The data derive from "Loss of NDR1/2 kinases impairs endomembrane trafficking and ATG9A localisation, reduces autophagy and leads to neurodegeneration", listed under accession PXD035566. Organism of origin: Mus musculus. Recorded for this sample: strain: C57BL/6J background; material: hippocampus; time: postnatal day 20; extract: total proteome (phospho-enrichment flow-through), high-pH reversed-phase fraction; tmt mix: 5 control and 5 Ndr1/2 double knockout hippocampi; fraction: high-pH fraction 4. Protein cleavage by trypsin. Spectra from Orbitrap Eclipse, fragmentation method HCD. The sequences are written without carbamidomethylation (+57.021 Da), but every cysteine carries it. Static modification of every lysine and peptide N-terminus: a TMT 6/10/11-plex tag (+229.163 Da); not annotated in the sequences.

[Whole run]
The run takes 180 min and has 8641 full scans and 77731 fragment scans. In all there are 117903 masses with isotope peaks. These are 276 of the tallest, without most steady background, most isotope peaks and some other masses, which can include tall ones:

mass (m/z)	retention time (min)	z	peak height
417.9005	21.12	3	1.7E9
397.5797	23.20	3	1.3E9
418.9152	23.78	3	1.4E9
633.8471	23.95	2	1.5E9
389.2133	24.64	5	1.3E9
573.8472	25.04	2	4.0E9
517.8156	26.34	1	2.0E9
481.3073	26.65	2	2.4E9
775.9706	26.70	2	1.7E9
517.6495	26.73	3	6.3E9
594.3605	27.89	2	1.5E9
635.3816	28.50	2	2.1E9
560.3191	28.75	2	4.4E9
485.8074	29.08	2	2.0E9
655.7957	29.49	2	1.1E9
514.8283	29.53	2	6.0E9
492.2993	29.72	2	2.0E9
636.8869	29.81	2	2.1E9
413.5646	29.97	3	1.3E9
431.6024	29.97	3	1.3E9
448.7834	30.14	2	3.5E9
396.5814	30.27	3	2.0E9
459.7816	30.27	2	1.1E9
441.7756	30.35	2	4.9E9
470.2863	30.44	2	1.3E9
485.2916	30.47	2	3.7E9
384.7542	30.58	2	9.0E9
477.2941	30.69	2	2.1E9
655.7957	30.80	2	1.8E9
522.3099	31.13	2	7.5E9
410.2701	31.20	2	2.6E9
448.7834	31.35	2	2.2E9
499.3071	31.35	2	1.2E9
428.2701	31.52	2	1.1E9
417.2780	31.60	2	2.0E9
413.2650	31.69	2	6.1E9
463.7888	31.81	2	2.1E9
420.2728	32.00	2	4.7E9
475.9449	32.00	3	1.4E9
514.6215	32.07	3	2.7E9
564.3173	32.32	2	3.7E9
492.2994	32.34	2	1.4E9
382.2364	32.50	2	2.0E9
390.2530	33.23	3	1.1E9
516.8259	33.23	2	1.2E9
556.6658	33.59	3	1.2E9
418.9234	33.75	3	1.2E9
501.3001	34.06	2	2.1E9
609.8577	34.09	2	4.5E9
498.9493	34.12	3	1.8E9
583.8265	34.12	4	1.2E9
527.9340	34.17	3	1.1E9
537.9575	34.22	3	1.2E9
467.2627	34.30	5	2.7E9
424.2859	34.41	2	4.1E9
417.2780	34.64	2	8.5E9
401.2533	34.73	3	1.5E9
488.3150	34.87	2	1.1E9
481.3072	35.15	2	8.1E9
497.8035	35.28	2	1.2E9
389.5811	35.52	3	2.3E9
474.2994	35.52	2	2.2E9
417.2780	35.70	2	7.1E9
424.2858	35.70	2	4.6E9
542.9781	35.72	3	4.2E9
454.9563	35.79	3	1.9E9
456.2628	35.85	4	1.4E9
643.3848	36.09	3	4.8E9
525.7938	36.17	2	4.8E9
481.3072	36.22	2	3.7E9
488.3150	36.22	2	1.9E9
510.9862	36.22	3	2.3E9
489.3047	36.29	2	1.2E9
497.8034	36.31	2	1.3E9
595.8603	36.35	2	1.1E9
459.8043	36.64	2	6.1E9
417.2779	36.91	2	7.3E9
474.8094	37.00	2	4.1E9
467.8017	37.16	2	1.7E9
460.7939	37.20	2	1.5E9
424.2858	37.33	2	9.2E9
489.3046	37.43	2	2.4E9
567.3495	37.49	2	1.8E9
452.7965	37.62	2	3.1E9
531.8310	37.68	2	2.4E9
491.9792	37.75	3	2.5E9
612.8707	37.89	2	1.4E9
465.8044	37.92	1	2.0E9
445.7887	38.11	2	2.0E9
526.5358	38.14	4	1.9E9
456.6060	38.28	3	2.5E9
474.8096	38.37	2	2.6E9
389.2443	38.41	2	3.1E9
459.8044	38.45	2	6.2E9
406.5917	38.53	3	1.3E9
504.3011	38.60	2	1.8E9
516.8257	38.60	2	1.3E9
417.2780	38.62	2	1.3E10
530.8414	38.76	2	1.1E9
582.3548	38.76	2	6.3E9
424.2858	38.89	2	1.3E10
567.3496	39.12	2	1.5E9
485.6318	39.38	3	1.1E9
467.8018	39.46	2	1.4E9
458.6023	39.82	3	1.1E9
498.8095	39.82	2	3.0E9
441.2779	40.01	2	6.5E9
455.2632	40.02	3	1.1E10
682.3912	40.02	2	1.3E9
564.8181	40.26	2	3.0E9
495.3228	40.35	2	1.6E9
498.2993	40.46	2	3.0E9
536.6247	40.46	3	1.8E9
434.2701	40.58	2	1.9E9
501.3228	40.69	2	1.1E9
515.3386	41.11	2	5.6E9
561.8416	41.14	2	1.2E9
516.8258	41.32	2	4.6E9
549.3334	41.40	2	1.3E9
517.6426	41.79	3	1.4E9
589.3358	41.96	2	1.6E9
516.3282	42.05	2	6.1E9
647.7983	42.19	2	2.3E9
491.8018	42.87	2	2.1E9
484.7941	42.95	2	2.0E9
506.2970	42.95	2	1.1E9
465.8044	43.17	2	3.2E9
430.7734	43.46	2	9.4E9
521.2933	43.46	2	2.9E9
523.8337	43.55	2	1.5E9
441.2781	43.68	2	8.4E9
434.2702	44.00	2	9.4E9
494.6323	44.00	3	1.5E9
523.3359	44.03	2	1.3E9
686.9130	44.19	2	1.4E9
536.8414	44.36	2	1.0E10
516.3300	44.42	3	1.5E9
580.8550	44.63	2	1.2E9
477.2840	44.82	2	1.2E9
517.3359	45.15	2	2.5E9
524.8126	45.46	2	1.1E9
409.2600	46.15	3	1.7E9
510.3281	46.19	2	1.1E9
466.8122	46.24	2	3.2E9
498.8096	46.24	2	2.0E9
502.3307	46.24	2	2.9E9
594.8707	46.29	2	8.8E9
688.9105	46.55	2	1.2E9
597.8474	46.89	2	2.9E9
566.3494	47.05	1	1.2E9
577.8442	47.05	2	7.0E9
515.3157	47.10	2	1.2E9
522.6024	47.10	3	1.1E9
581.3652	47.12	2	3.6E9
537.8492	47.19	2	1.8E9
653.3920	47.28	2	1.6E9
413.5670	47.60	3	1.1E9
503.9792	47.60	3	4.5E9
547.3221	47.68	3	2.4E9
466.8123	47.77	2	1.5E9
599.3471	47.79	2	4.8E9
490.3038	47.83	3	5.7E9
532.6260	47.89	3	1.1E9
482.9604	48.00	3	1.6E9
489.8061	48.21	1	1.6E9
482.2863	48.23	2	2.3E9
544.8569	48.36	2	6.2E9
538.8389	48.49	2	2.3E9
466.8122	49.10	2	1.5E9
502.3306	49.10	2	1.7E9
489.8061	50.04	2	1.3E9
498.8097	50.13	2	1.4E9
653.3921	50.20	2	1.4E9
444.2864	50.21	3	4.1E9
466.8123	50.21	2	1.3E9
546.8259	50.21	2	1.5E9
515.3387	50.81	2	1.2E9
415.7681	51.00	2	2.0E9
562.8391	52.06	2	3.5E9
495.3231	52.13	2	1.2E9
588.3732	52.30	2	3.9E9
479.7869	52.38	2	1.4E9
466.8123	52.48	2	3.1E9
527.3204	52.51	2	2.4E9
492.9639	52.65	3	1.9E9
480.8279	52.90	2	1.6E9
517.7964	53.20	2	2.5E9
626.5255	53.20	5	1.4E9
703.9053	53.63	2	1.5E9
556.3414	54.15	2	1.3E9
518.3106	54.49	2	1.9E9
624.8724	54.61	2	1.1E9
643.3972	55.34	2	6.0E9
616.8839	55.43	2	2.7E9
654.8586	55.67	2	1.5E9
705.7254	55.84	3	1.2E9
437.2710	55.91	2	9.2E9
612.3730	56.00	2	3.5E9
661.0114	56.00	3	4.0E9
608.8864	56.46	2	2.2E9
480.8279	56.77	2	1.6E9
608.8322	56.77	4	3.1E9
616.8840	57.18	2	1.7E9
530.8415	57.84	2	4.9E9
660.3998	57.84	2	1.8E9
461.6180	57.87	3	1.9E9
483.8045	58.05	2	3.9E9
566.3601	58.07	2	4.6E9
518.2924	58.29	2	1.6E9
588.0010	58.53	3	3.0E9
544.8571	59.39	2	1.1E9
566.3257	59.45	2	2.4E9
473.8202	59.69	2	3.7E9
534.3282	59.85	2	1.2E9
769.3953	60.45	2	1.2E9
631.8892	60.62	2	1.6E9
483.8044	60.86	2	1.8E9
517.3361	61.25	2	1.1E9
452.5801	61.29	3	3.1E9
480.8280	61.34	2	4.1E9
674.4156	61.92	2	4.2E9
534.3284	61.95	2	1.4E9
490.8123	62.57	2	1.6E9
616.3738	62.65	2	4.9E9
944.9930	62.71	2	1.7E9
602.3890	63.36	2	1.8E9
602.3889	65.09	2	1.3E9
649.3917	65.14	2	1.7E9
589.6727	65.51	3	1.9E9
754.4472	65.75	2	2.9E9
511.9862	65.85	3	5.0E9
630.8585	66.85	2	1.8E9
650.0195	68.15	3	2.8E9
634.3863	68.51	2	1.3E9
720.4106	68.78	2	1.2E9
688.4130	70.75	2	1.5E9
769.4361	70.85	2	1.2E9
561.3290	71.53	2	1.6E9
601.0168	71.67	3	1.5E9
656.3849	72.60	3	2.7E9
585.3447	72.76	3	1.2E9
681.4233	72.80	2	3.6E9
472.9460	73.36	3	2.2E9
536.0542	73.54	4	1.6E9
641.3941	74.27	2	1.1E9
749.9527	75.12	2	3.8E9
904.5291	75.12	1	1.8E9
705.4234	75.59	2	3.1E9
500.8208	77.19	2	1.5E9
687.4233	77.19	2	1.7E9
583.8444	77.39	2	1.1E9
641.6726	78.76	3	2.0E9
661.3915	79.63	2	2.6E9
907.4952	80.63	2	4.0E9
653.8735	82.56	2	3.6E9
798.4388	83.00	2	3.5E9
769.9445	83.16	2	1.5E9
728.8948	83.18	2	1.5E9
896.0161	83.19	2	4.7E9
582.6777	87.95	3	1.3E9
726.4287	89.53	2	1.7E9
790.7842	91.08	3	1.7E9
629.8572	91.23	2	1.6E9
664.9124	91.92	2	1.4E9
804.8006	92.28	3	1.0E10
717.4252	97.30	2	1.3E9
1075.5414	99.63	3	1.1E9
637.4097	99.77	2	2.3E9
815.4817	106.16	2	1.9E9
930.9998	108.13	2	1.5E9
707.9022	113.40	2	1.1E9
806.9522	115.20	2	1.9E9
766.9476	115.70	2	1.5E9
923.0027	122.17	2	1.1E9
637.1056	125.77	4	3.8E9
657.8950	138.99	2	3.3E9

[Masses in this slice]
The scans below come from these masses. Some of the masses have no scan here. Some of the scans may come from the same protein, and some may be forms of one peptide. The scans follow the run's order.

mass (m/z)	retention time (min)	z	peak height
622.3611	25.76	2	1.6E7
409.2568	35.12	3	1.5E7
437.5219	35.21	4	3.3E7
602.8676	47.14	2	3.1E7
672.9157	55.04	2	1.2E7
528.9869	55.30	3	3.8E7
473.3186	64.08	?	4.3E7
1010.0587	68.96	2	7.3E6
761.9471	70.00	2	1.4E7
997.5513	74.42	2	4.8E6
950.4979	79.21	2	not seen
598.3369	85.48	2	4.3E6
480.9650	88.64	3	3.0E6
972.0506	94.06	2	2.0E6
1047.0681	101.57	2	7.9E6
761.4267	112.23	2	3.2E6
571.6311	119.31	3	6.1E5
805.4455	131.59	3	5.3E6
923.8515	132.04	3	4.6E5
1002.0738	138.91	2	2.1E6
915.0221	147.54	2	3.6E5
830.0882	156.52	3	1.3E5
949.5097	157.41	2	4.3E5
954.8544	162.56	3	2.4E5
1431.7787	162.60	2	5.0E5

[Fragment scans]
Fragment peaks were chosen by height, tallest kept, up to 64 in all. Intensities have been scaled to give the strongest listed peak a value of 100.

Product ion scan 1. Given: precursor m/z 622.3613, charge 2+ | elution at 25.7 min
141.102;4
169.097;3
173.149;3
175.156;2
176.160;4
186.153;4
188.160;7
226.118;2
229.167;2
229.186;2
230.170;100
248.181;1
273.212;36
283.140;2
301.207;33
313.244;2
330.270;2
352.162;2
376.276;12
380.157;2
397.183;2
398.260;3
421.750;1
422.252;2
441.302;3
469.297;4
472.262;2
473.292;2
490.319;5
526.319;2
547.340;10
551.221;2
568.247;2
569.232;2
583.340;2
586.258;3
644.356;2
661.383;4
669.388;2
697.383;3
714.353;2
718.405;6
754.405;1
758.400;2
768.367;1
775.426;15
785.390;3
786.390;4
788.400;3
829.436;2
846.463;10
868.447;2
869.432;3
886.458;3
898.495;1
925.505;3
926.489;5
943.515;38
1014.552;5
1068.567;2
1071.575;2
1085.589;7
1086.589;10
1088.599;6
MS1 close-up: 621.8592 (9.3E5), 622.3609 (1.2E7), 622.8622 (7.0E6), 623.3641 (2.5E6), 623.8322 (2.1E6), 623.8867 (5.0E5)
Putative IDs:
1. APAGGNGNK, confident
Annotation: 141.102 is internal-PA-CO | 169.097 is internal-PA | 226.118 is internal-PAG | 230.170 is whole tag | 273.212 is a_1 | 283.140 is internal-PAGG | 301.207 is b_1 | 376.276 is y_1 | 397.183 is internal-PAGGN | 398.260 is b_2 | 441.302 is a_3 | 469.297 is b_3 | 472.262 is y_8 2+ | 473.292 is y_2-NH3 | 490.319 is y_2 | 526.319 is b_4 | 547.340 is y_3 | 583.340 is b_5 | 644.356 is y_4-NH3 | 661.383 is y_4 | 669.388 is a_6 | 697.383 is b_6 | 718.405 is y_5 | 754.405 is b_7 | 758.400 is y_6-NH3 | 775.426 is y_6 | 829.436 is y_7-NH3 | 846.463 is y_7 | 868.447 is b_8 | 926.489 is y_8-NH3 | 943.515 is y_8

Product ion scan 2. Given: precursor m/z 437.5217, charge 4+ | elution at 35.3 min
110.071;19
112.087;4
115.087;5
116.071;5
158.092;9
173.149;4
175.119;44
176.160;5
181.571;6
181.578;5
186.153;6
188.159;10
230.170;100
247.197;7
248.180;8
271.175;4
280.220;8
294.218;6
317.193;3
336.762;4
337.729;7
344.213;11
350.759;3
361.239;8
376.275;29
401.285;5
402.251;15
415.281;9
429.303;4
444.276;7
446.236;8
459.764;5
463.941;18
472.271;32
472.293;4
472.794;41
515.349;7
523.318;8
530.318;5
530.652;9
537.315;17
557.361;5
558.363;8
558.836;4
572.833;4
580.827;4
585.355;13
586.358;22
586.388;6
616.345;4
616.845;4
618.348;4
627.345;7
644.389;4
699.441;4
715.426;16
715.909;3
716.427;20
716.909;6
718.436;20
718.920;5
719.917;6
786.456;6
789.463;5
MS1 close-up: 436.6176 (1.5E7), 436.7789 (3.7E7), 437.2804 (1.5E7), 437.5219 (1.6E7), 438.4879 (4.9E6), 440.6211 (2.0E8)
Putative IDs:
1. KLEDEAARK, confident
Annotation: 112.087 is immonium R-NH3 | 230.170 is whole tag | 294.218 is b_1 2+ | 337.729 is y_4 2+ | 350.759 is b_2 2+ | 376.275 is y_1 | 402.251 is y_5 2+ | 415.281 is b_3 2+ | 459.764 is y_6 2+ | 472.794 is b_4 2+ | 515.349 is y_2-NH3 | 537.315 is b_5 2+ | 572.833 is b_6 2+ | 580.827 is y_8 2+ | 586.388 is y_3-NH3

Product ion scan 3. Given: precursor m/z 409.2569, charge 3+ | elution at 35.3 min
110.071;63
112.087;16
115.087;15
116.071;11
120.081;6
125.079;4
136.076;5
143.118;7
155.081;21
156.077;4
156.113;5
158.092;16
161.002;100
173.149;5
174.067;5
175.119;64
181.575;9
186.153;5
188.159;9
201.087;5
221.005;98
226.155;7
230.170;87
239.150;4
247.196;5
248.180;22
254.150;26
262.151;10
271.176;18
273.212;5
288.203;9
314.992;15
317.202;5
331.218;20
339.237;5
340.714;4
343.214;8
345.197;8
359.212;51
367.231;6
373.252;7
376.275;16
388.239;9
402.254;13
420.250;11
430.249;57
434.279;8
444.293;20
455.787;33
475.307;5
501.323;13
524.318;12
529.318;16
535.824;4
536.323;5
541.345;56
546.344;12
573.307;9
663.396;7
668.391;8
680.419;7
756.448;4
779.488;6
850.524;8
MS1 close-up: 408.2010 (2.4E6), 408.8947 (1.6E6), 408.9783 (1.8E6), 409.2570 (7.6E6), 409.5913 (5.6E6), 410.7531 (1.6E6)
Putative IDs:
1. EAVRPGVLR, confident
Annotation: 112.087 is immonium R-NH3 | 158.092 is y_1-NH3 | 175.119 is y_1 | 230.170 is whole tag | 254.150 is internal-PGV | 271.176 is y_5 2+ | 288.203 is y_2 | 331.218 is a_1 | 340.714 is y_6-NH3 2+ | 343.214 is b_4 2+ | 359.212 is b_1 | 367.231 is internal-PGVL | 402.254 is a_2 | 420.250 is b_6 2+ | 430.249 is b_2 | 434.279 is y_8 2+ | 444.293 is y_4 | 501.323 is a_3 | 524.318 is y_5-NH3 | 529.318 is b_3 | 541.345 is y_5 | 668.391 is b_4-NH3 | 680.419 is y_6-NH3 | 779.488 is y_7-NH3 | 850.524 is y_8-NH3

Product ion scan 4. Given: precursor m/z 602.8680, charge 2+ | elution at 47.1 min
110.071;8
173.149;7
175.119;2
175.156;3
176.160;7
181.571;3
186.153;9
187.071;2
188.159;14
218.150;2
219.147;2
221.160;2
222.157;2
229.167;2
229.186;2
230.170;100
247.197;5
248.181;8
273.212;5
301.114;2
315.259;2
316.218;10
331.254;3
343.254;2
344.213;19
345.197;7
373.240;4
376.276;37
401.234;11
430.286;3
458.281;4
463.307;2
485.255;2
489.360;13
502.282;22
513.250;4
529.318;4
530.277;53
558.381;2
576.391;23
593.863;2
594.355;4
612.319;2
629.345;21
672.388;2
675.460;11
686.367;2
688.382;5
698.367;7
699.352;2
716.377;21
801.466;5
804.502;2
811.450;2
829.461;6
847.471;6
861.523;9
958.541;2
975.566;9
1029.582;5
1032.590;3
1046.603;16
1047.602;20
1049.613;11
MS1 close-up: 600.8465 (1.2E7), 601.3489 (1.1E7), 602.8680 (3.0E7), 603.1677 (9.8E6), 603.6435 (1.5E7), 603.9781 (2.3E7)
Putative IDs:
1. NGEVSLK, confident
Annotation: 187.071 is internal-GE | 230.170 is whole tag | 316.218 is a_1 | 344.213 is b_1 | 373.240 is a_2 | 376.276 is y_1 | 401.234 is b_2 | 489.360 is y_2 | 502.282 is a_3 | 513.250 is b_3-NH3 | 530.277 is b_3 | 558.381 is y_3-H2O | 576.391 is y_3 | 593.863 is prec-H2O 2+ | 594.355 is prec-NH3 2+ | 612.319 is b_4-NH3 | 629.345 is b_4 | 675.460 is y_4 | 688.382 is a_5 | 698.367 is b_5-H2O | 699.352 is b_5-NH3 | 716.377 is b_5 | 801.466 is a_6 | 804.502 is y_5 | 811.450 is b_6-H2O | 829.461 is b_6 | 861.523 is y_6

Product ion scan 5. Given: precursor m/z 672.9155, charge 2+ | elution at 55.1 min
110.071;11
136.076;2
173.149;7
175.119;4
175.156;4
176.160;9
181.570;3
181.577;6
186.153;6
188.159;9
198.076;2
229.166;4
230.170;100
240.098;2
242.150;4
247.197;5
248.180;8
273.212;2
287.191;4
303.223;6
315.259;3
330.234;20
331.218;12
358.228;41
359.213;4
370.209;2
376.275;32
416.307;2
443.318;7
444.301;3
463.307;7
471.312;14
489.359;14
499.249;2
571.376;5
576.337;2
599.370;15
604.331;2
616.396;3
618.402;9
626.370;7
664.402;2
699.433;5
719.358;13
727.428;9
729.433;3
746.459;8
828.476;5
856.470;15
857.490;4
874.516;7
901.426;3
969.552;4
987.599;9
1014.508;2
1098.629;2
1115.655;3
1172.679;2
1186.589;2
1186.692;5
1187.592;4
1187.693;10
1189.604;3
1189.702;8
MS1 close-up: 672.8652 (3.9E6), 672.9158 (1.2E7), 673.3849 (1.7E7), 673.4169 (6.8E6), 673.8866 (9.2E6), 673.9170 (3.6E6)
Putative IDs:
1. QLQQELK, confident
Annotation: 230.170 is whole tag | 242.150 is internal-LQ | 330.234 is a_1 | 358.228 is b_1 | 370.209 is internal-LQQ | 376.275 is y_1 | 443.318 is a_2 | 471.312 is b_2 | 489.359 is y_2 | 499.249 is internal-LQQE | 571.376 is a_3 | 599.370 is b_3 | 618.402 is y_3 | 664.402 is prec-NH3 2+ | 699.433 is a_4 | 727.428 is b_4 | 729.433 is y_4-NH3 | 746.459 is y_4 | 828.476 is a_5 | 856.470 is b_5 | 857.490 is y_5-NH3 | 874.516 is y_5 | 969.552 is b_6 | 987.599 is y_6
Looks chimeric with: TLCDYSK, charge 2, m/z 672.87; its peaks: 444.301 is b_2 | 463.307 is y_2 | 604.331 is b_3 | 626.370 is y_3 | 719.358 is b_4 | 901.426 is y_5 | 1014.508 is y_6

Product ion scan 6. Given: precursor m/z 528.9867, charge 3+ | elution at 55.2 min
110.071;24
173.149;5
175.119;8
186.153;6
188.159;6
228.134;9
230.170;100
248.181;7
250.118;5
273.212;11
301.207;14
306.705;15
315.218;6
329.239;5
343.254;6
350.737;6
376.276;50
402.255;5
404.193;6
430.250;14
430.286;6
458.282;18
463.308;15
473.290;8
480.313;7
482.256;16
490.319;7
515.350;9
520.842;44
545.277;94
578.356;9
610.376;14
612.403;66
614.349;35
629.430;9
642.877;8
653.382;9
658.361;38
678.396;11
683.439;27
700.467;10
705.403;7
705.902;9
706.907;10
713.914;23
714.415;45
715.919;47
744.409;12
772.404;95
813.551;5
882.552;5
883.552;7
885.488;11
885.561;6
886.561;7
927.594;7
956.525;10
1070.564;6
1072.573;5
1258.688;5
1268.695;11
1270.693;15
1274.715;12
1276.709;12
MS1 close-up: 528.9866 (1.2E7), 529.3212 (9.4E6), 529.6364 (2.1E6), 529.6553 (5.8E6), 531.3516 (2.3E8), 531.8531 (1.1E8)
Putative IDs:
1. AEDLNIAPRK, confident
Annotation: 228.134 is internal-LN | 230.170 is whole tag | 273.212 is a_1 | 301.207 is b_1 | 306.705 is y_3-NH3 2+ | 315.218 is y_3 2+ | 350.737 is y_4 2+ | 376.276 is y_1 | 402.255 is a_2 | 430.250 is b_2 | 515.350 is y_2-NH3 | 520.842 is y_7 2+ | 545.277 is b_3 | 578.356 is y_8 2+ | 612.403 is y_3-NH3 | 629.430 is y_3 | 642.877 is y_9 2+ | 658.361 is b_4 | 683.439 is y_4-NH3 | 700.467 is y_4 | 744.409 is a_5 | 772.404 is b_5 | 813.551 is y_5 | 885.488 is b_6 | 927.594 is y_6 | 956.525 is b_7

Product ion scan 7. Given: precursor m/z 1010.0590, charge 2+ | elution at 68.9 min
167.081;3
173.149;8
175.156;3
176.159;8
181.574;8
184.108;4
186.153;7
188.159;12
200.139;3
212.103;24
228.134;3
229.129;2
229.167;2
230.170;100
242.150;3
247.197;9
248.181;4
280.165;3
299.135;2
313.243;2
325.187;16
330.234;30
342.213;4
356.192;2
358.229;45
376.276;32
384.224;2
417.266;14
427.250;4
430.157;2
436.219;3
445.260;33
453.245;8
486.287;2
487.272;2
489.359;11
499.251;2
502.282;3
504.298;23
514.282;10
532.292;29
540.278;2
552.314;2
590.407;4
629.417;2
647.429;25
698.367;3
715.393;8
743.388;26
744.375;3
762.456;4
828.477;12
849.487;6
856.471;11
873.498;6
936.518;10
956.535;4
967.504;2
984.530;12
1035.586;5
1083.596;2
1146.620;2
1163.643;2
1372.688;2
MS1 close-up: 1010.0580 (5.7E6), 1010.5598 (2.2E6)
Putative IDs:
1. QSSPNLQVSSDGTLK, confident
Annotation: 184.108 is internal-PN-CO | 200.139 is internal-NL-CO | 212.103 is internal-PN | 228.134 is internal-NL | 230.170 is whole tag | 242.150 is internal-LQ | 299.135 is internal-SPN | 325.187 is internal-PNL | 330.234 is a_1 | 356.192 is internal-NLQ | 358.229 is b_1 | 376.276 is y_1 | 417.266 is a_2 | 427.250 is b_2-H2O | 445.260 is b_2 | 453.245 is internal-PNLQ | 489.359 is y_2 | 504.298 is a_3 | 514.282 is b_3-H2O | 532.292 is b_3 | 552.314 is internal-PNLQV | 590.407 is y_3 | 629.417 is y_4-H2O | 647.429 is y_4 | 715.393 is a_5 | 743.388 is b_5 | 762.456 is y_5 | 828.477 is a_6 | 849.487 is y_6 | 856.471 is b_6 | 936.518 is y_7 | 956.535 is a_7 | 967.504 is b_7-NH3 | 984.530 is b_7 | 1035.586 is y_8 | 1083.596 is b_8 | 1146.620 is y_9-NH3 | 1163.643 is y_9 | 1372.688 is b_11

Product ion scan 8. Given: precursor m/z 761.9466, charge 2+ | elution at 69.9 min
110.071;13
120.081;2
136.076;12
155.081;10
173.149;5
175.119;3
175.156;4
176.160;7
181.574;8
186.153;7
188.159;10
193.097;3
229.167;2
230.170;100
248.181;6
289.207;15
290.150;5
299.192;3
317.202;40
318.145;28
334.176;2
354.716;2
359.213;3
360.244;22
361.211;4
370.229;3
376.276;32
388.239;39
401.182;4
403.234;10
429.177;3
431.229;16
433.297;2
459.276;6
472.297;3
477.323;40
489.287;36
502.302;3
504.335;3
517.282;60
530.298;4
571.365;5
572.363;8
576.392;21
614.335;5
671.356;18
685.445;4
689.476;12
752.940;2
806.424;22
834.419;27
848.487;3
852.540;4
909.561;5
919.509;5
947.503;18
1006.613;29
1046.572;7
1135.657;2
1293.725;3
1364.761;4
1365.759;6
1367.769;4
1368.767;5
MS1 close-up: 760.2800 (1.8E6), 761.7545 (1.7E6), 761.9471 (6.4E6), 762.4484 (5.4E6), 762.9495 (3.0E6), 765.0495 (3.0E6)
Putative IDs:
1. SAEPGYLVTK, confident
Annotation: 136.076 is immonium Y | 155.081 is internal-PG | 230.170 is whole tag | 289.207 is a_1 | 317.202 is b_1 | 318.145 is internal-PGY | 334.176 is internal-GYL | 360.244 is a_2 | 370.229 is b_2-H2O | 376.276 is y_1 | 388.239 is b_2 | 431.229 is internal-PGYL | 477.323 is y_2 | 489.287 is a_3 | 517.282 is b_3 | 530.298 is internal-PGYLV | 576.392 is y_3 | 614.335 is b_4 | 671.356 is b_5 | 689.476 is y_4 | 752.940 is prec-H2O 2+ | 806.424 is a_6 | 834.419 is b_6 | 852.540 is y_5 | 909.561 is y_6 | 919.509 is a_7 | 947.503 is b_7 | 1006.613 is y_7 | 1046.572 is b_8 | 1135.657 is y_8

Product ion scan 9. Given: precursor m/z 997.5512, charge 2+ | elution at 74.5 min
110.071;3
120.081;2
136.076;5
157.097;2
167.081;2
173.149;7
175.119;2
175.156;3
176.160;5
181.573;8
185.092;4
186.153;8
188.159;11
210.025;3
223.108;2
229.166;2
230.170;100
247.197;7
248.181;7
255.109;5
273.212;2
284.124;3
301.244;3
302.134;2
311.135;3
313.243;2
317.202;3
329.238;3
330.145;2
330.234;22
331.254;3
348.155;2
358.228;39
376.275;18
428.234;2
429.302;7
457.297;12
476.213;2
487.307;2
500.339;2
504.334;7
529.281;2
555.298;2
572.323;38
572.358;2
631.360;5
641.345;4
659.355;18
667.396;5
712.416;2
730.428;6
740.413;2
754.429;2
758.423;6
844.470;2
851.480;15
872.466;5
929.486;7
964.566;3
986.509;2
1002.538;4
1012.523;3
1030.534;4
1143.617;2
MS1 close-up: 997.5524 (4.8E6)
Putative IDs:
1. QVDSVNGTLPSYQK, confident
Annotation: 136.076 is immonium Y | 157.097 is internal-PS-CO | 167.081 is internal-PS-H2O | 185.092 is internal-PS | 230.170 is whole tag | 284.124 is internal-VDS-H2O | 302.134 is internal-VDS | 330.145 is internal-PSY-H2O | 330.234 is a_1 | 348.155 is internal-PSY | 358.228 is b_1 | 376.275 is y_1 | 429.302 is a_2 | 457.297 is b_2 | 476.213 is internal-PSYQ | 487.307 is y_2-NH3 | 504.334 is y_2 | 555.298 is b_3-NH3 | 572.323 is b_3 | 631.360 is a_4 | 641.345 is b_4-H2O | 659.355 is b_4 | 667.396 is y_3 | 730.428 is a_5 | 740.413 is b_5-H2O | 754.429 is y_4 | 758.423 is b_5 | 844.470 is a_6 | 851.480 is y_5 | 872.466 is b_6 | 929.486 is b_7 | 964.566 is y_6 | 1002.538 is a_8 | 1012.523 is b_8-H2O | 1030.534 is b_8 | 1143.617 is b_9

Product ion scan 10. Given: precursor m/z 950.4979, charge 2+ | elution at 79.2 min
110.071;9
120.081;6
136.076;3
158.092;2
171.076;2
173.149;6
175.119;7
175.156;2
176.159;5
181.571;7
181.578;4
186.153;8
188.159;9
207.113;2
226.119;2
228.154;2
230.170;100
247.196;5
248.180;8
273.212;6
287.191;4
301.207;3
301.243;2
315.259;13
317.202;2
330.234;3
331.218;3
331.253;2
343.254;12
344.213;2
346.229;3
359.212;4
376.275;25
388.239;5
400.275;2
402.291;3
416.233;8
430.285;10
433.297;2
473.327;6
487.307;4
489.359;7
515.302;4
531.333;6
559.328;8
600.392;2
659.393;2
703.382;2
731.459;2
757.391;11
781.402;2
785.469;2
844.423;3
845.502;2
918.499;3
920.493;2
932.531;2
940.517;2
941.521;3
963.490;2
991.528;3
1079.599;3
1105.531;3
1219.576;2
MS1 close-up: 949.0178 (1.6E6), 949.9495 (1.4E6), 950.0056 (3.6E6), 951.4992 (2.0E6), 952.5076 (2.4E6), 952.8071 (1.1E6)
Putative IDs:
1. LSEM[Oxidation]DSFNNQLK, confident
Annotation: 120.081 is immonium F | 230.170 is whole tag | 315.259 is a_1 | 343.254 is b_1 | 376.275 is y_1 | 402.291 is a_2 | 430.285 is b_2 | 489.359 is y_2 | 531.333 is a_3 | 559.328 is b_3 | 600.392 is y_3-NH3 | 731.459 is y_4 | 757.391 is b_5-CH4SO | 844.423 is b_6-CH4SO | 845.502 is y_5 | 918.499 is prec-CH4SO 2+ | 1079.599 is y_7 | 1105.531 is b_8-CH4SO | 1219.576 is b_9-CH4SO

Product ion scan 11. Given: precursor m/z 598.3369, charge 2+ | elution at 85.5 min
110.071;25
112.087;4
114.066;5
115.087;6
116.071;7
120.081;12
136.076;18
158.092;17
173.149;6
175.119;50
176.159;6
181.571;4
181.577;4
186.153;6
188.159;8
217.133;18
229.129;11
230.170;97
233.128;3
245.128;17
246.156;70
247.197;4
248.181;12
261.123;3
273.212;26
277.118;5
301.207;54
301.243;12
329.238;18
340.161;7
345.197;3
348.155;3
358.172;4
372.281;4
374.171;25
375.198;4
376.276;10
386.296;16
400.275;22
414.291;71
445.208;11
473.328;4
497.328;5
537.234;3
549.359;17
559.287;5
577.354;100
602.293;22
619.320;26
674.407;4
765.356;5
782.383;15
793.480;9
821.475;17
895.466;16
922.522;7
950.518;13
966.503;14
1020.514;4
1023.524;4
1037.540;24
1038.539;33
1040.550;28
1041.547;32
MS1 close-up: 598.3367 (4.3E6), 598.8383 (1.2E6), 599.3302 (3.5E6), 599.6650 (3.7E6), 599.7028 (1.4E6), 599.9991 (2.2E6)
Putative IDs:
1. ALYPFEAR, confident
Annotation: 112.087 is immonium R-NH3 | 120.081 is immonium F | 136.076 is immonium Y | 158.092 is y_1-NH3 | 175.119 is y_1 | 217.133 is internal-PF-CO | 229.129 is y_2-NH3 | 230.170 is whole tag | 233.128 is internal-YP-CO | 245.128 is internal-PF | 246.156 is y_2 | 261.123 is internal-YP | 273.212 is a_1 | 277.118 is internal-FE | 301.207 is b_1 | 348.155 is internal-FEA | 358.172 is y_3-NH3 | 374.171 is internal-PFE | 375.198 is y_3 | 386.296 is a_2 | 414.291 is b_2 | 445.208 is internal-PFEA | 537.234 is internal-YPFE | 549.359 is a_3 | 577.354 is b_3 | 602.293 is y_5-NH3 | 619.320 is y_5 | 674.407 is b_4 | 765.356 is y_6-NH3 | 782.383 is y_6 | 793.480 is a_5 | 821.475 is b_5 | 895.466 is y_7 | 922.522 is a_6 | 950.518 is b_6

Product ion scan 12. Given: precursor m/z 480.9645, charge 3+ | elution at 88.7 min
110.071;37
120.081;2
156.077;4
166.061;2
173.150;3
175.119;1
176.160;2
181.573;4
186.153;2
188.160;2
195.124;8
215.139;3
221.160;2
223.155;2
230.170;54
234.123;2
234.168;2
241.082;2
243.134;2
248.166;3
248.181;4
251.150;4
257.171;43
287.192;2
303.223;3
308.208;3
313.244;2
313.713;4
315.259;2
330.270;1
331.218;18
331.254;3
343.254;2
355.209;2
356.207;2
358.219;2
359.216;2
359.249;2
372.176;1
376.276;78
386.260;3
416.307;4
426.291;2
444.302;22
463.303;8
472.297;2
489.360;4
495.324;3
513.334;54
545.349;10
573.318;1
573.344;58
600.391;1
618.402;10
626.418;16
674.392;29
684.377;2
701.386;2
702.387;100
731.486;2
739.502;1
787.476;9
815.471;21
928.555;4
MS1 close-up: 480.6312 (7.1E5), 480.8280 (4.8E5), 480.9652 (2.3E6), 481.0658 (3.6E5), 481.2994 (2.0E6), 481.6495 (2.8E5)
Putative IDs:
1. TLEEILHK, confident
Annotation: 110.071 is immonium H | 215.139 is internal-LE-CO | 223.155 is internal-LH-CO | 230.170 is whole tag | 243.134 is internal-LE | 251.150 is internal-LH | 257.171 is y_2 2+ | 303.223 is a_1 | 313.713 is y_3 2+ | 331.218 is b_1 | 359.249 is y_1-NH3 | 372.176 is internal-LEE | 376.276 is y_1 | 416.307 is a_2 | 426.291 is b_2-H2O | 444.302 is b_2 | 495.324 is y_2-H2O | 513.334 is y_2 | 545.349 is a_3 | 573.344 is b_3 | 626.418 is y_3 | 674.392 is a_4 | 684.377 is b_4-H2O | 702.387 is b_4 | 739.502 is y_4 | 787.476 is a_5 | 815.471 is b_5 | 928.555 is b_6

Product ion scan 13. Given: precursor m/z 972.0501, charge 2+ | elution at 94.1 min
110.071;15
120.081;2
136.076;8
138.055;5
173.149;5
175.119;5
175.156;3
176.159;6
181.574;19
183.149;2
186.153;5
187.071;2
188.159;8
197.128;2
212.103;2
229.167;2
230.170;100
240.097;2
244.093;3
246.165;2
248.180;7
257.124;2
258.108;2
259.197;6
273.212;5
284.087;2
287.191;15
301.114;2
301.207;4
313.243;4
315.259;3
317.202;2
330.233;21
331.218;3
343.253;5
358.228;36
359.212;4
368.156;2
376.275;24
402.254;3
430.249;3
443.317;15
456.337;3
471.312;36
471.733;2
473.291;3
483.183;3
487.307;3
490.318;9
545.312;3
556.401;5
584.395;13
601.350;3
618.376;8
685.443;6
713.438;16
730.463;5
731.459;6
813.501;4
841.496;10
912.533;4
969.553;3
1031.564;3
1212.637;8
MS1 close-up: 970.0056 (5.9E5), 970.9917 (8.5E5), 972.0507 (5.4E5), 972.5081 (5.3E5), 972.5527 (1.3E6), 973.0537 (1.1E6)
Putative IDs:
1. GALLEQAGQDIQNK, confident
Annotation: 230.170 is whole tag | 240.097 is internal-EQ-H2O | 244.093 is internal-QD | 257.124 is internal-QAG | 258.108 is internal-EQ | 259.197 is a_1 | 287.191 is b_1 | 301.114 is internal-GQD | 330.233 is a_2 | 358.228 is b_2 | 376.275 is y_1 | 443.317 is a_3 | 471.312 is b_3 | 473.291 is y_2-NH3 | 490.318 is y_2 | 556.401 is a_4 | 584.395 is b_4 | 601.350 is y_3-NH3 | 618.376 is y_3 | 685.443 is a_5 | 713.438 is b_5 | 731.459 is y_4 | 813.501 is a_6 | 841.496 is b_6 | 912.533 is b_7 | 969.553 is b_8 | 1031.564 is y_7 | 1212.637 is b_10

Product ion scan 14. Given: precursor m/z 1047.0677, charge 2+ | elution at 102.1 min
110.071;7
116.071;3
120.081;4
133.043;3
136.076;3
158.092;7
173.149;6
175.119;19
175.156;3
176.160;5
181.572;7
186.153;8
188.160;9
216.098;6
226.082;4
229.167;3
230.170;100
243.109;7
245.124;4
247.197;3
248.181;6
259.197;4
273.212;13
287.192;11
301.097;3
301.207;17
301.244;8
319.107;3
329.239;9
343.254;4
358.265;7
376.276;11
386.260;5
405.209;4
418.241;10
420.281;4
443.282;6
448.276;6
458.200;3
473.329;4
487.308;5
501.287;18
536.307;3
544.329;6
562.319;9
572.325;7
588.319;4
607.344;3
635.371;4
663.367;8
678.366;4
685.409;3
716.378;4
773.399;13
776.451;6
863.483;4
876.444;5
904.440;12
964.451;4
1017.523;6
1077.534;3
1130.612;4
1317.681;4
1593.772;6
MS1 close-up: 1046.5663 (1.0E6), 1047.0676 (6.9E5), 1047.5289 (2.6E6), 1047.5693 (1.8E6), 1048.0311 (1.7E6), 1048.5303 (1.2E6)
Putative IDs:
1. AFNTLSQNQILVETER with an M+1 precursor, confident
Annotation: 120.081 is immonium F | 158.092 is y_1-NH3 | 175.119 is y_1 | 230.170 is whole tag | 273.212 is a_1 | 301.207 is b_1 | 405.209 is y_3 | 420.281 is a_2 | 448.276 is b_2 | 458.200 is internal-SQNQ | 562.319 is b_3 | 635.371 is a_4 | 663.367 is b_4 | 776.451 is b_5 | 863.483 is b_6

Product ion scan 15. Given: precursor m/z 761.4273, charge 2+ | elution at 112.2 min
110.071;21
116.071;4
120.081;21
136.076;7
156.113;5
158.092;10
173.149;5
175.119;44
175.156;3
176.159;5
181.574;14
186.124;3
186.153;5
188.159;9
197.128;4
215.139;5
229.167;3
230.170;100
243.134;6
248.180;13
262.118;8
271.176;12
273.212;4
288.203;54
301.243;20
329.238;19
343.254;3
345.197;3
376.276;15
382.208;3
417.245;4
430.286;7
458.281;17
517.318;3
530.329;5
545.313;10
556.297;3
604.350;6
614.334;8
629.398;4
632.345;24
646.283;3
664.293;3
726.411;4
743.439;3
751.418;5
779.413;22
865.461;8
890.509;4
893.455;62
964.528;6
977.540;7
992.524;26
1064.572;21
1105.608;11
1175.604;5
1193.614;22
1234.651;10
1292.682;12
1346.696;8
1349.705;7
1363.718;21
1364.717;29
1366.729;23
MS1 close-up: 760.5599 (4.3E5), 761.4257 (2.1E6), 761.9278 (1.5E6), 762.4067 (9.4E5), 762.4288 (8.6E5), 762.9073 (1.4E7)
Putative IDs:
1. VESSFNVLEIR, confident
Annotation: 120.081 is immonium F | 158.092 is y_1-NH3 | 175.119 is y_1 | 215.139 is internal-LE-CO | 230.170 is whole tag | 243.134 is internal-LE | 262.118 is internal-FN | 271.176 is y_2-NH3 | 288.203 is y_2 | 301.243 is a_1 | 329.238 is b_1 | 417.245 is y_3 | 430.286 is a_2 | 458.281 is b_2 | 517.318 is a_3 | 530.329 is y_4 | 545.313 is b_3 | 604.350 is a_4 | 614.334 is b_4-H2O | 629.398 is y_5 | 632.345 is b_4 | 726.411 is y_6-NH3 | 743.439 is y_6 | 751.418 is a_5 | 779.413 is b_5 | 865.461 is a_6 | 890.509 is y_7 | 893.455 is b_6 | 964.528 is a_7 | 977.540 is y_8 | 992.524 is b_7 | 1064.572 is y_9 | 1105.608 is b_8 | 1175.604 is y_10-H2O | 1193.614 is y_10 | 1234.651 is b_9

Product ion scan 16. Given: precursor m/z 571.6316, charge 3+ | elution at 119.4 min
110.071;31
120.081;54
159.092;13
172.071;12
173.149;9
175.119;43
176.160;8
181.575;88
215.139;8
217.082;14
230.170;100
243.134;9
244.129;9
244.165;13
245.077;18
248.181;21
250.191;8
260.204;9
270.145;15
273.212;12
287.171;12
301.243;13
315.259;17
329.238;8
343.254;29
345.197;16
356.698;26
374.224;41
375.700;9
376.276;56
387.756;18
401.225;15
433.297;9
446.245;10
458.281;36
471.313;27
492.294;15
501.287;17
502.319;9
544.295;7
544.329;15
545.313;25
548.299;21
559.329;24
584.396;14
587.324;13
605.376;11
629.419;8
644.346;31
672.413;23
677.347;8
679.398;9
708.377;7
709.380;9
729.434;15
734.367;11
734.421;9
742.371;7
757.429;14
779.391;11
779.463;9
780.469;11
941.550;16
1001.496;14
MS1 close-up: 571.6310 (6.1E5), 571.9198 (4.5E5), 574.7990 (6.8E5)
Putative IDs:
1. LDEGLEDFFSRR, confident
Annotation: 120.081 is immonium F | 175.119 is y_1 | 230.170 is whole tag | 315.259 is a_1 | 343.254 is b_1 | 356.698 is y_5 2+ | 401.225 is y_3-NH3 | 458.281 is b_2 | 548.299 is y_4-NH3 | 559.329 is a_3 | 587.324 is b_3 | 644.346 is b_4 | 729.434 is a_5 | 757.429 is b_5 | 1001.496 is b_7

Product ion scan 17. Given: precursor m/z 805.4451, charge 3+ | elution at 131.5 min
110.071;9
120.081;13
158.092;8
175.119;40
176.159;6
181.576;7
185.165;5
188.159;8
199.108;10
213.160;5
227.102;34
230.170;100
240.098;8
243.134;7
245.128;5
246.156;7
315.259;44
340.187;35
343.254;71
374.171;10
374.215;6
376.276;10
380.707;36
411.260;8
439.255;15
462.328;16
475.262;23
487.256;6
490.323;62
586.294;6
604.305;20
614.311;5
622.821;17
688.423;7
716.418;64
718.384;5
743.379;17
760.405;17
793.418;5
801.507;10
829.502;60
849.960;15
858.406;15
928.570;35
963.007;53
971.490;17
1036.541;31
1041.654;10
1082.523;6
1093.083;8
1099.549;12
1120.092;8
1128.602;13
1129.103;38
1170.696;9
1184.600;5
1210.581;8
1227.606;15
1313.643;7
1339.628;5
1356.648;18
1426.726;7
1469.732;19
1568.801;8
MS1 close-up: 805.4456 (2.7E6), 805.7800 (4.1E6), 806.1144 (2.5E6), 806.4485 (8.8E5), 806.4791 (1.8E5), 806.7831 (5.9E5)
Putative IDs:
1. LFPELVLEQQLDRETQAR, confident
Annotation: 120.081 is immonium F | 158.092 is y_1-NH3 | 175.119 is y_1 | 185.165 is internal-LV-CO | 199.108 is internal-PE-CO | 213.160 is internal-LV | 227.102 is internal-PE | 230.170 is whole tag | 243.134 is internal-EL | 245.128 is internal-FP | 246.156 is y_2 | 315.259 is a_1 | 340.187 is internal-PEL | 343.254 is b_1 | 374.171 is internal-FPE | 374.215 is y_3 | 380.707 is y_6 2+ | 439.255 is internal-PELV | 462.328 is a_2 | 475.262 is y_4 | 487.256 is internal-FPEL | 490.323 is b_2 | 586.294 is y_5-H2O | 604.305 is y_5 | 614.311 is y_10-NH3 2+ | 622.821 is y_10 2+ | 688.423 is a_4 | 716.418 is b_4 | 743.379 is y_6-NH3 | 760.405 is y_6 | 793.418 is y_13 2+ | 801.507 is a_5 | 829.502 is b_5 | 849.960 is y_14 2+ | 858.406 is y_7-NH3 | 928.570 is b_6 | 963.007 is y_16 2+ | 971.490 is y_8-NH3 | 1036.541 is y_17 2+ | 1041.654 is b_7 | 1099.549 is y_9-NH3 | 1170.696 is b_8 | 1227.606 is y_10-NH3 | 1356.648 is y_11-NH3 | 1469.732 is y_12-NH3 | 1568.801 is y_13-NH3

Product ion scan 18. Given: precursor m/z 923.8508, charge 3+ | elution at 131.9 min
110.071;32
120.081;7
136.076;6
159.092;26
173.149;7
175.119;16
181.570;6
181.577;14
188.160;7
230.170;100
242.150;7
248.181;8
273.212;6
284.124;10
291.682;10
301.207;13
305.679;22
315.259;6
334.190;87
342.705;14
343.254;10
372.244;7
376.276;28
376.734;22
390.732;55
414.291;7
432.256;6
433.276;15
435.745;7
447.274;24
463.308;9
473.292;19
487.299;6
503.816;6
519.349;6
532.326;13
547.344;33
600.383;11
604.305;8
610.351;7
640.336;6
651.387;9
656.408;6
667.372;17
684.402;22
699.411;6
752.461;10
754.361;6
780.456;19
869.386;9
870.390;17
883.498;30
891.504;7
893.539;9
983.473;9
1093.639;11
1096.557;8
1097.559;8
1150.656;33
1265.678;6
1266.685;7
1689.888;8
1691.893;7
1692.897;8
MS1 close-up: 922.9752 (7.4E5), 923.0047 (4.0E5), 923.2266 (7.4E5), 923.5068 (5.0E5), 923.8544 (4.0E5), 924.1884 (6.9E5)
Putative IDs:
1. AATHGLILGALQEDGPLPGELAQLR, confident
Annotation: 110.071 is immonium H | 175.119 is y_1 | 230.170 is whole tag | 242.150 is internal-LQ | 273.212 is a_1 | 284.124 is internal-PGE | 301.207 is b_1 | 305.679 is b_4 2+ | 334.190 is b_5 2+ | 372.244 is b_2 | 390.732 is b_6 2+ | 447.274 is b_7 2+ | 473.292 is b_3 | 487.299 is y_4 | 503.816 is b_8 2+ | 532.326 is b_9 2+ | 600.383 is y_5 | 610.351 is b_4 | 667.372 is b_5 | 752.461 is a_6 | 780.456 is b_6 | 883.498 is y_8 | 893.539 is b_7 | 1093.639 is y_10 | 1150.656 is y_11 | 1265.678 is y_12 | 1266.685 is y_12 M+1 | 1689.888 is y_16-NH3

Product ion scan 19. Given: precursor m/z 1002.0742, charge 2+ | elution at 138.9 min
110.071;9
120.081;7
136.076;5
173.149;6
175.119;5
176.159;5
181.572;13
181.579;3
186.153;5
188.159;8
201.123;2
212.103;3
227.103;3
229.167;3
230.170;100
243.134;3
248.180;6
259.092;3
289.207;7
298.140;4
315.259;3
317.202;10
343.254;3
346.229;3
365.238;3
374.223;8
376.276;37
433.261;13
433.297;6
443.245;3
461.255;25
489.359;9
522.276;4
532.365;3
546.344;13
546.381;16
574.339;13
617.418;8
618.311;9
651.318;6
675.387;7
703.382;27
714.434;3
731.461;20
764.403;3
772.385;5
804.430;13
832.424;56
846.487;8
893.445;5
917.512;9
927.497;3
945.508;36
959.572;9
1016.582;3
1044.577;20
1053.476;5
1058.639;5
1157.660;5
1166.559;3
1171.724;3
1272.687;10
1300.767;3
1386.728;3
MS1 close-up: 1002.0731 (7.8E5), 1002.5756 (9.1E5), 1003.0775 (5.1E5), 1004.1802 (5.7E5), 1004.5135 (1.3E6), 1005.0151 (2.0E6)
Putative IDs:
1. SGSLEELVLDNAGLK, confident
Annotation: 201.123 is internal-SL | 230.170 is whole tag | 243.134 is internal-LE | 259.092 is internal-EE | 289.207 is a_1 | 317.202 is b_1 | 346.229 is a_2 | 374.223 is b_2 | 376.276 is y_1 | 433.261 is a_3 | 443.245 is b_3-H2O | 461.255 is b_3 | 489.359 is y_2 | 546.344 is a_4 | 546.381 is y_3 | 574.339 is b_4 | 617.418 is y_4 | 675.387 is a_5 | 703.382 is b_5 | 714.434 is y_5-NH3 | 731.461 is y_5 | 804.430 is a_6 | 832.424 is b_6 | 846.487 is y_6 | 917.512 is a_7 | 927.497 is b_7-H2O | 945.508 is b_7 | 959.572 is y_7 | 1016.582 is a_8 | 1044.577 is b_8 | 1058.639 is y_8 | 1157.660 is b_9 | 1171.724 is y_9 | 1272.687 is b_10 | 1300.767 is y_10 | 1386.728 is b_11

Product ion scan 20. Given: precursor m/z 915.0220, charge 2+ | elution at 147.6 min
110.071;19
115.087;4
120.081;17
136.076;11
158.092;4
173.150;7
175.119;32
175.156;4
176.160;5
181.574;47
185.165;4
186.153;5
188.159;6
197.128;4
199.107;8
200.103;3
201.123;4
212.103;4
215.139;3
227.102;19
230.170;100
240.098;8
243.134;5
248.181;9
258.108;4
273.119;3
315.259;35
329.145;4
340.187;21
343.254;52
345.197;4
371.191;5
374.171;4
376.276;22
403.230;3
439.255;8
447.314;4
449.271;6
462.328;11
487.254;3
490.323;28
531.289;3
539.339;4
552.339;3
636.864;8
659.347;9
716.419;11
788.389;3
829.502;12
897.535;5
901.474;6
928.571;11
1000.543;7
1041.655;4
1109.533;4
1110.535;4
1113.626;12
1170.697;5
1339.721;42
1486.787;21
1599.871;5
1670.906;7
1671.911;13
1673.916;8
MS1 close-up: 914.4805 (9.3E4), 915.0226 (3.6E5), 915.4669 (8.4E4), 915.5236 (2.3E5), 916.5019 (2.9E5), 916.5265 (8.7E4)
Against scan 17, the neutral mass is about 585.28 Da lighter. Shared peaks include that scan's b_1, b_2, b_4, b_5, b_6, b_7, b_8 and y_1.
Putative IDs:
1. LFPELVLEQQLDR, confident
Annotation: 120.081 is immonium F | 158.092 is y_1-NH3 | 175.119 is y_1 | 199.107 is internal-PE-CO | 215.139 is internal-EL-CO | 227.102 is internal-PE | 230.170 is whole tag | 240.098 is internal-EQ-H2O | 243.134 is internal-EL | 258.108 is internal-EQ | 273.119 is y_2-NH3 | 315.259 is a_1 | 340.187 is internal-PEL | 343.254 is b_1 | 371.191 is internal-LEQ | 374.171 is internal-FPE | 403.230 is y_3 | 439.255 is internal-PELV | 462.328 is a_2 | 487.254 is internal-FPEL | 490.323 is b_2 | 531.289 is y_4 | 552.339 is internal-PELVL | 659.347 is y_5 | 716.419 is b_4 | 788.389 is y_6 | 829.502 is b_5 | 901.474 is y_7 | 928.571 is b_6 | 1000.543 is y_8 | 1041.655 is b_7 | 1113.626 is y_9 | 1170.697 is b_8 | 1339.721 is y_11 | 1486.787 is y_12

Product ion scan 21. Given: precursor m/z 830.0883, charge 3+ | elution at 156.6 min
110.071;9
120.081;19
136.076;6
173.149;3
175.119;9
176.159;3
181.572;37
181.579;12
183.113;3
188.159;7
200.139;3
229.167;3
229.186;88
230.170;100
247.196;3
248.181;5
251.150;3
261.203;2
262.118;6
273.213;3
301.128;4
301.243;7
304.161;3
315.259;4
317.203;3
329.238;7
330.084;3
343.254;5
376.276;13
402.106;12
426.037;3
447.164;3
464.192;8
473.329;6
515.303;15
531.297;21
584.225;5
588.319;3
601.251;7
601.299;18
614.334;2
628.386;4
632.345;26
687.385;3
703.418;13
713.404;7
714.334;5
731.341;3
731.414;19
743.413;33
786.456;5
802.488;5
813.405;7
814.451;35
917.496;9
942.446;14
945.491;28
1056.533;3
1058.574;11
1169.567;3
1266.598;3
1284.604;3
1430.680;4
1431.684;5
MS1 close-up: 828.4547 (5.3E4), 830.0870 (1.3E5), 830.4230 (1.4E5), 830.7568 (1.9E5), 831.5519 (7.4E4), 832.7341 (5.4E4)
Putative IDs:
1. LGDLDAMIFNNIEVLHCER, confident
Annotation: 110.071 is immonium H | 120.081 is immonium F | 175.119 is y_1 | 230.170 is whole tag | 301.128 is y_4 2+ | 304.161 is y_2 | 315.259 is a_1 | 343.254 is b_1 | 447.164 is y_3-NH3 | 464.192 is y_3 | 515.303 is b_3 | 584.225 is y_4-NH3 | 601.251 is y_4 | 628.386 is b_4 | 714.334 is y_5 | 743.413 is b_5 | 786.456 is a_6 | 813.405 is y_6 | 814.451 is b_6 | 917.496 is a_7 | 942.446 is y_7 | 945.491 is b_7 | 1058.574 is b_8 | 1169.567 is y_9 | 1266.598 is y_10-NH3 | 1430.680 is y_11 | 1431.684 is y_11 M+1

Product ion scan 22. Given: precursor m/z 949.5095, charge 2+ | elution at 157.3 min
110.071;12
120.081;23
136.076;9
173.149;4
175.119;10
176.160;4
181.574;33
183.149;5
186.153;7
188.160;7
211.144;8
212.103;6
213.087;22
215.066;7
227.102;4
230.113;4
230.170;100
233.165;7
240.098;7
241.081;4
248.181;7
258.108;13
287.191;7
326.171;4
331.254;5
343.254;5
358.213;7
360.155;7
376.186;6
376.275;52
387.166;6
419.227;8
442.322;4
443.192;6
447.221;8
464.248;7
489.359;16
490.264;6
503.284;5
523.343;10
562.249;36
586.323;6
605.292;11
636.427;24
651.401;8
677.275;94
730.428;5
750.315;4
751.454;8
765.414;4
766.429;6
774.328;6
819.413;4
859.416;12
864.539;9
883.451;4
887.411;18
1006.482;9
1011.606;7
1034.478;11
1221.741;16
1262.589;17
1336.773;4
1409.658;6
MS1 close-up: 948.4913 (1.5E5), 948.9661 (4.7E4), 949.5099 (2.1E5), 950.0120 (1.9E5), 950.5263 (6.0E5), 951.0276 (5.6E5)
Putative IDs:
1. GCDDPLFLDFLK, confident
Annotation: 120.081 is immonium F | 183.149 is internal-PL-CO | 211.144 is internal-PL | 213.087 is internal-DP | 230.170 is whole tag | 287.191 is b_1 | 326.171 is internal-DPL | 358.213 is internal-PLF | 376.186 is internal-FLD | 376.275 is y_1 | 419.227 is a_2 | 447.221 is b_2 | 489.359 is y_2 | 562.249 is b_3 | 586.323 is internal-PLFLD | 636.427 is y_3 | 677.275 is b_4 | 751.454 is y_4 | 774.328 is b_5 | 859.416 is a_6 | 864.539 is y_5 | 887.411 is b_6 | 1006.482 is a_7 | 1011.606 is y_6 | 1034.478 is b_7 | 1221.741 is y_8 | 1262.589 is b_9 | 1336.773 is y_9 | 1409.658 is b_10

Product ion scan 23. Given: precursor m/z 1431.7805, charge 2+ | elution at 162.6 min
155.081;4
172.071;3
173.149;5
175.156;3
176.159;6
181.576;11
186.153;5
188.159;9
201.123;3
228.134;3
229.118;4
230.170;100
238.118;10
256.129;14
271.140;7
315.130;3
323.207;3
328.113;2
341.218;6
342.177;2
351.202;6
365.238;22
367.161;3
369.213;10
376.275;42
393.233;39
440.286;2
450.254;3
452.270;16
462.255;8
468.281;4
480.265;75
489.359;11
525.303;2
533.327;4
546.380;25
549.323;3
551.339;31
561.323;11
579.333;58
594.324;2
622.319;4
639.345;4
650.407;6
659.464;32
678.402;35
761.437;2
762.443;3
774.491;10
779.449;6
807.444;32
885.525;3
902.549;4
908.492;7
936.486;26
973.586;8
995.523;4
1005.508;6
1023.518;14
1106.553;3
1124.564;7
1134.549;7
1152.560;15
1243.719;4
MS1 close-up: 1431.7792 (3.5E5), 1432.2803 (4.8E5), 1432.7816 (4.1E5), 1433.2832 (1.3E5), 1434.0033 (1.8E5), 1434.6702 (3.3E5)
Putative IDs:
1. YSVVEESEPGTLVGNVAQDLGLK, confident
Annotation: 155.081 is internal-PG | 172.071 is internal-GN | 201.123 is internal-VE-CO | 229.118 is internal-VE | 230.170 is whole tag | 238.118 is internal-PGT-H2O | 256.129 is internal-PGT | 271.140 is internal-VGN | 315.130 is internal-AQD | 342.177 is internal-GNVA | 365.238 is a_1 | 369.213 is internal-PGTL | 376.275 is y_1 | 393.233 is b_1 | 452.270 is a_2 | 462.255 is b_2-H2O | 468.281 is internal-PGTLV | 480.265 is b_2 | 489.359 is y_2 | 525.303 is internal-PGTLVG | 546.380 is y_3 | 551.339 is a_3 | 561.323 is b_3-H2O | 579.333 is b_3 | 650.407 is a_4 | 659.464 is y_4 | 678.402 is b_4 | 774.491 is y_5 | 779.449 is a_5 | 807.444 is b_5 | 885.525 is y_6-NH3 | 902.549 is y_6 | 908.492 is a_6 | 936.486 is b_6 | 973.586 is y_7 | 995.523 is a_7 | 1005.508 is b_7-H2O | 1023.518 is b_7 | 1124.564 is a_8 | 1134.549 is b_8-H2O | 1152.560 is b_8 | 1243.719 is y_10

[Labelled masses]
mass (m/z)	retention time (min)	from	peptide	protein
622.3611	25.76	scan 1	APAGGNGNK	Pcdhgc5
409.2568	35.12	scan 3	EAVRPGVLR	Ado
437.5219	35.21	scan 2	KLEDEAARK	Itsn2
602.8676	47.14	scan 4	NGEVSLK	Pcdhgc5
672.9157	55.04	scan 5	QLQQELK	Itsn2
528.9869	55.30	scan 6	AEDLNIAPRK	Ado
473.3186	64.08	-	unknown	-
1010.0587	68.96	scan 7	QSSPNLQVSSDGTLK	Pcdhgc5
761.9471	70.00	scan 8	SAEPGYLVTK	a variant or close relative of Pcdhgc5
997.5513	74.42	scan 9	QVDSVNGTLPSYQK	Itsn2
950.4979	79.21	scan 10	LSEM[Oxidation]DSFNNQLK	Itsn2
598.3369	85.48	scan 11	ALYPFEAR	Itsn2
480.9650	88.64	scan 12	TLEEILHK	Carmil3
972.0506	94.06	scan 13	GALLEQAGQDIQNK	Carmil3
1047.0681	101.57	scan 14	AFNTLSQNQILVETER with an M+1 precursor	Carmil3
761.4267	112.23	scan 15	VESSFNVLEIR	Carmil3
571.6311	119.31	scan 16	LDEGLEDFFSRR	Carmil3
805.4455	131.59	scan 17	LFPELVLEQQLDRETQAR	Pcdhgc5
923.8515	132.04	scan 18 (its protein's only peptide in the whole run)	AATHGLILGALQEDGPLPGELAQLR	Rusf1 (rests on one peptide)
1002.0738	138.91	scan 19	SGSLEELVLDNAGLK	Carmil3
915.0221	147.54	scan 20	LFPELVLEQQLDR	Pcdhgc5
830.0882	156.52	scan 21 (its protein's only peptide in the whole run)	LGDLDAMIFNNIEVLHCER	Phlpp1 (rests on one peptide)
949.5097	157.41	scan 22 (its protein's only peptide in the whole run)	GCDDPLFLDFLK	Dyrk2 (rests on one peptide)
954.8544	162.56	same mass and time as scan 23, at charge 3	YSVVEESEPGTLVGNVAQDLGLK	Pcdhgc5
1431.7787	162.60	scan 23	YSVVEESEPGTLVGNVAQDLGLK	Pcdhgc5

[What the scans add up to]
- Scans 1, 4, 7, 8, 17, 20 and 23: 7 peptides of Protocadherin gamma-C5 (Pcdhgc5, Q91XW9) or of its close relatives.
- Scans 2, 5, 9, 10 and 11: 5 peptides of Intersectin-2 (Itsn2, Q9Z0R6). These scans cover residues 337-350, 540-546, 611-622, 661-669 and 725-732 of its 1659 residues.
- Scans 3 and 6: 2 peptides of 2-aminoethanethiol dioxygenase (Ado, Q6PDY2). These scans cover residues 51-60 and 149-157 of its 256 residues.
- Scans 12, 13, 14, 15, 16 and 19: 6 peptides of Capping protein, Arp2/3 and myosin-I linker protein 3 (Carmil3, Q3UFQ8). These scans cover residues 63-89, 242-256, 525-532, 812-825 and 1008-1019 of its 1375 residues.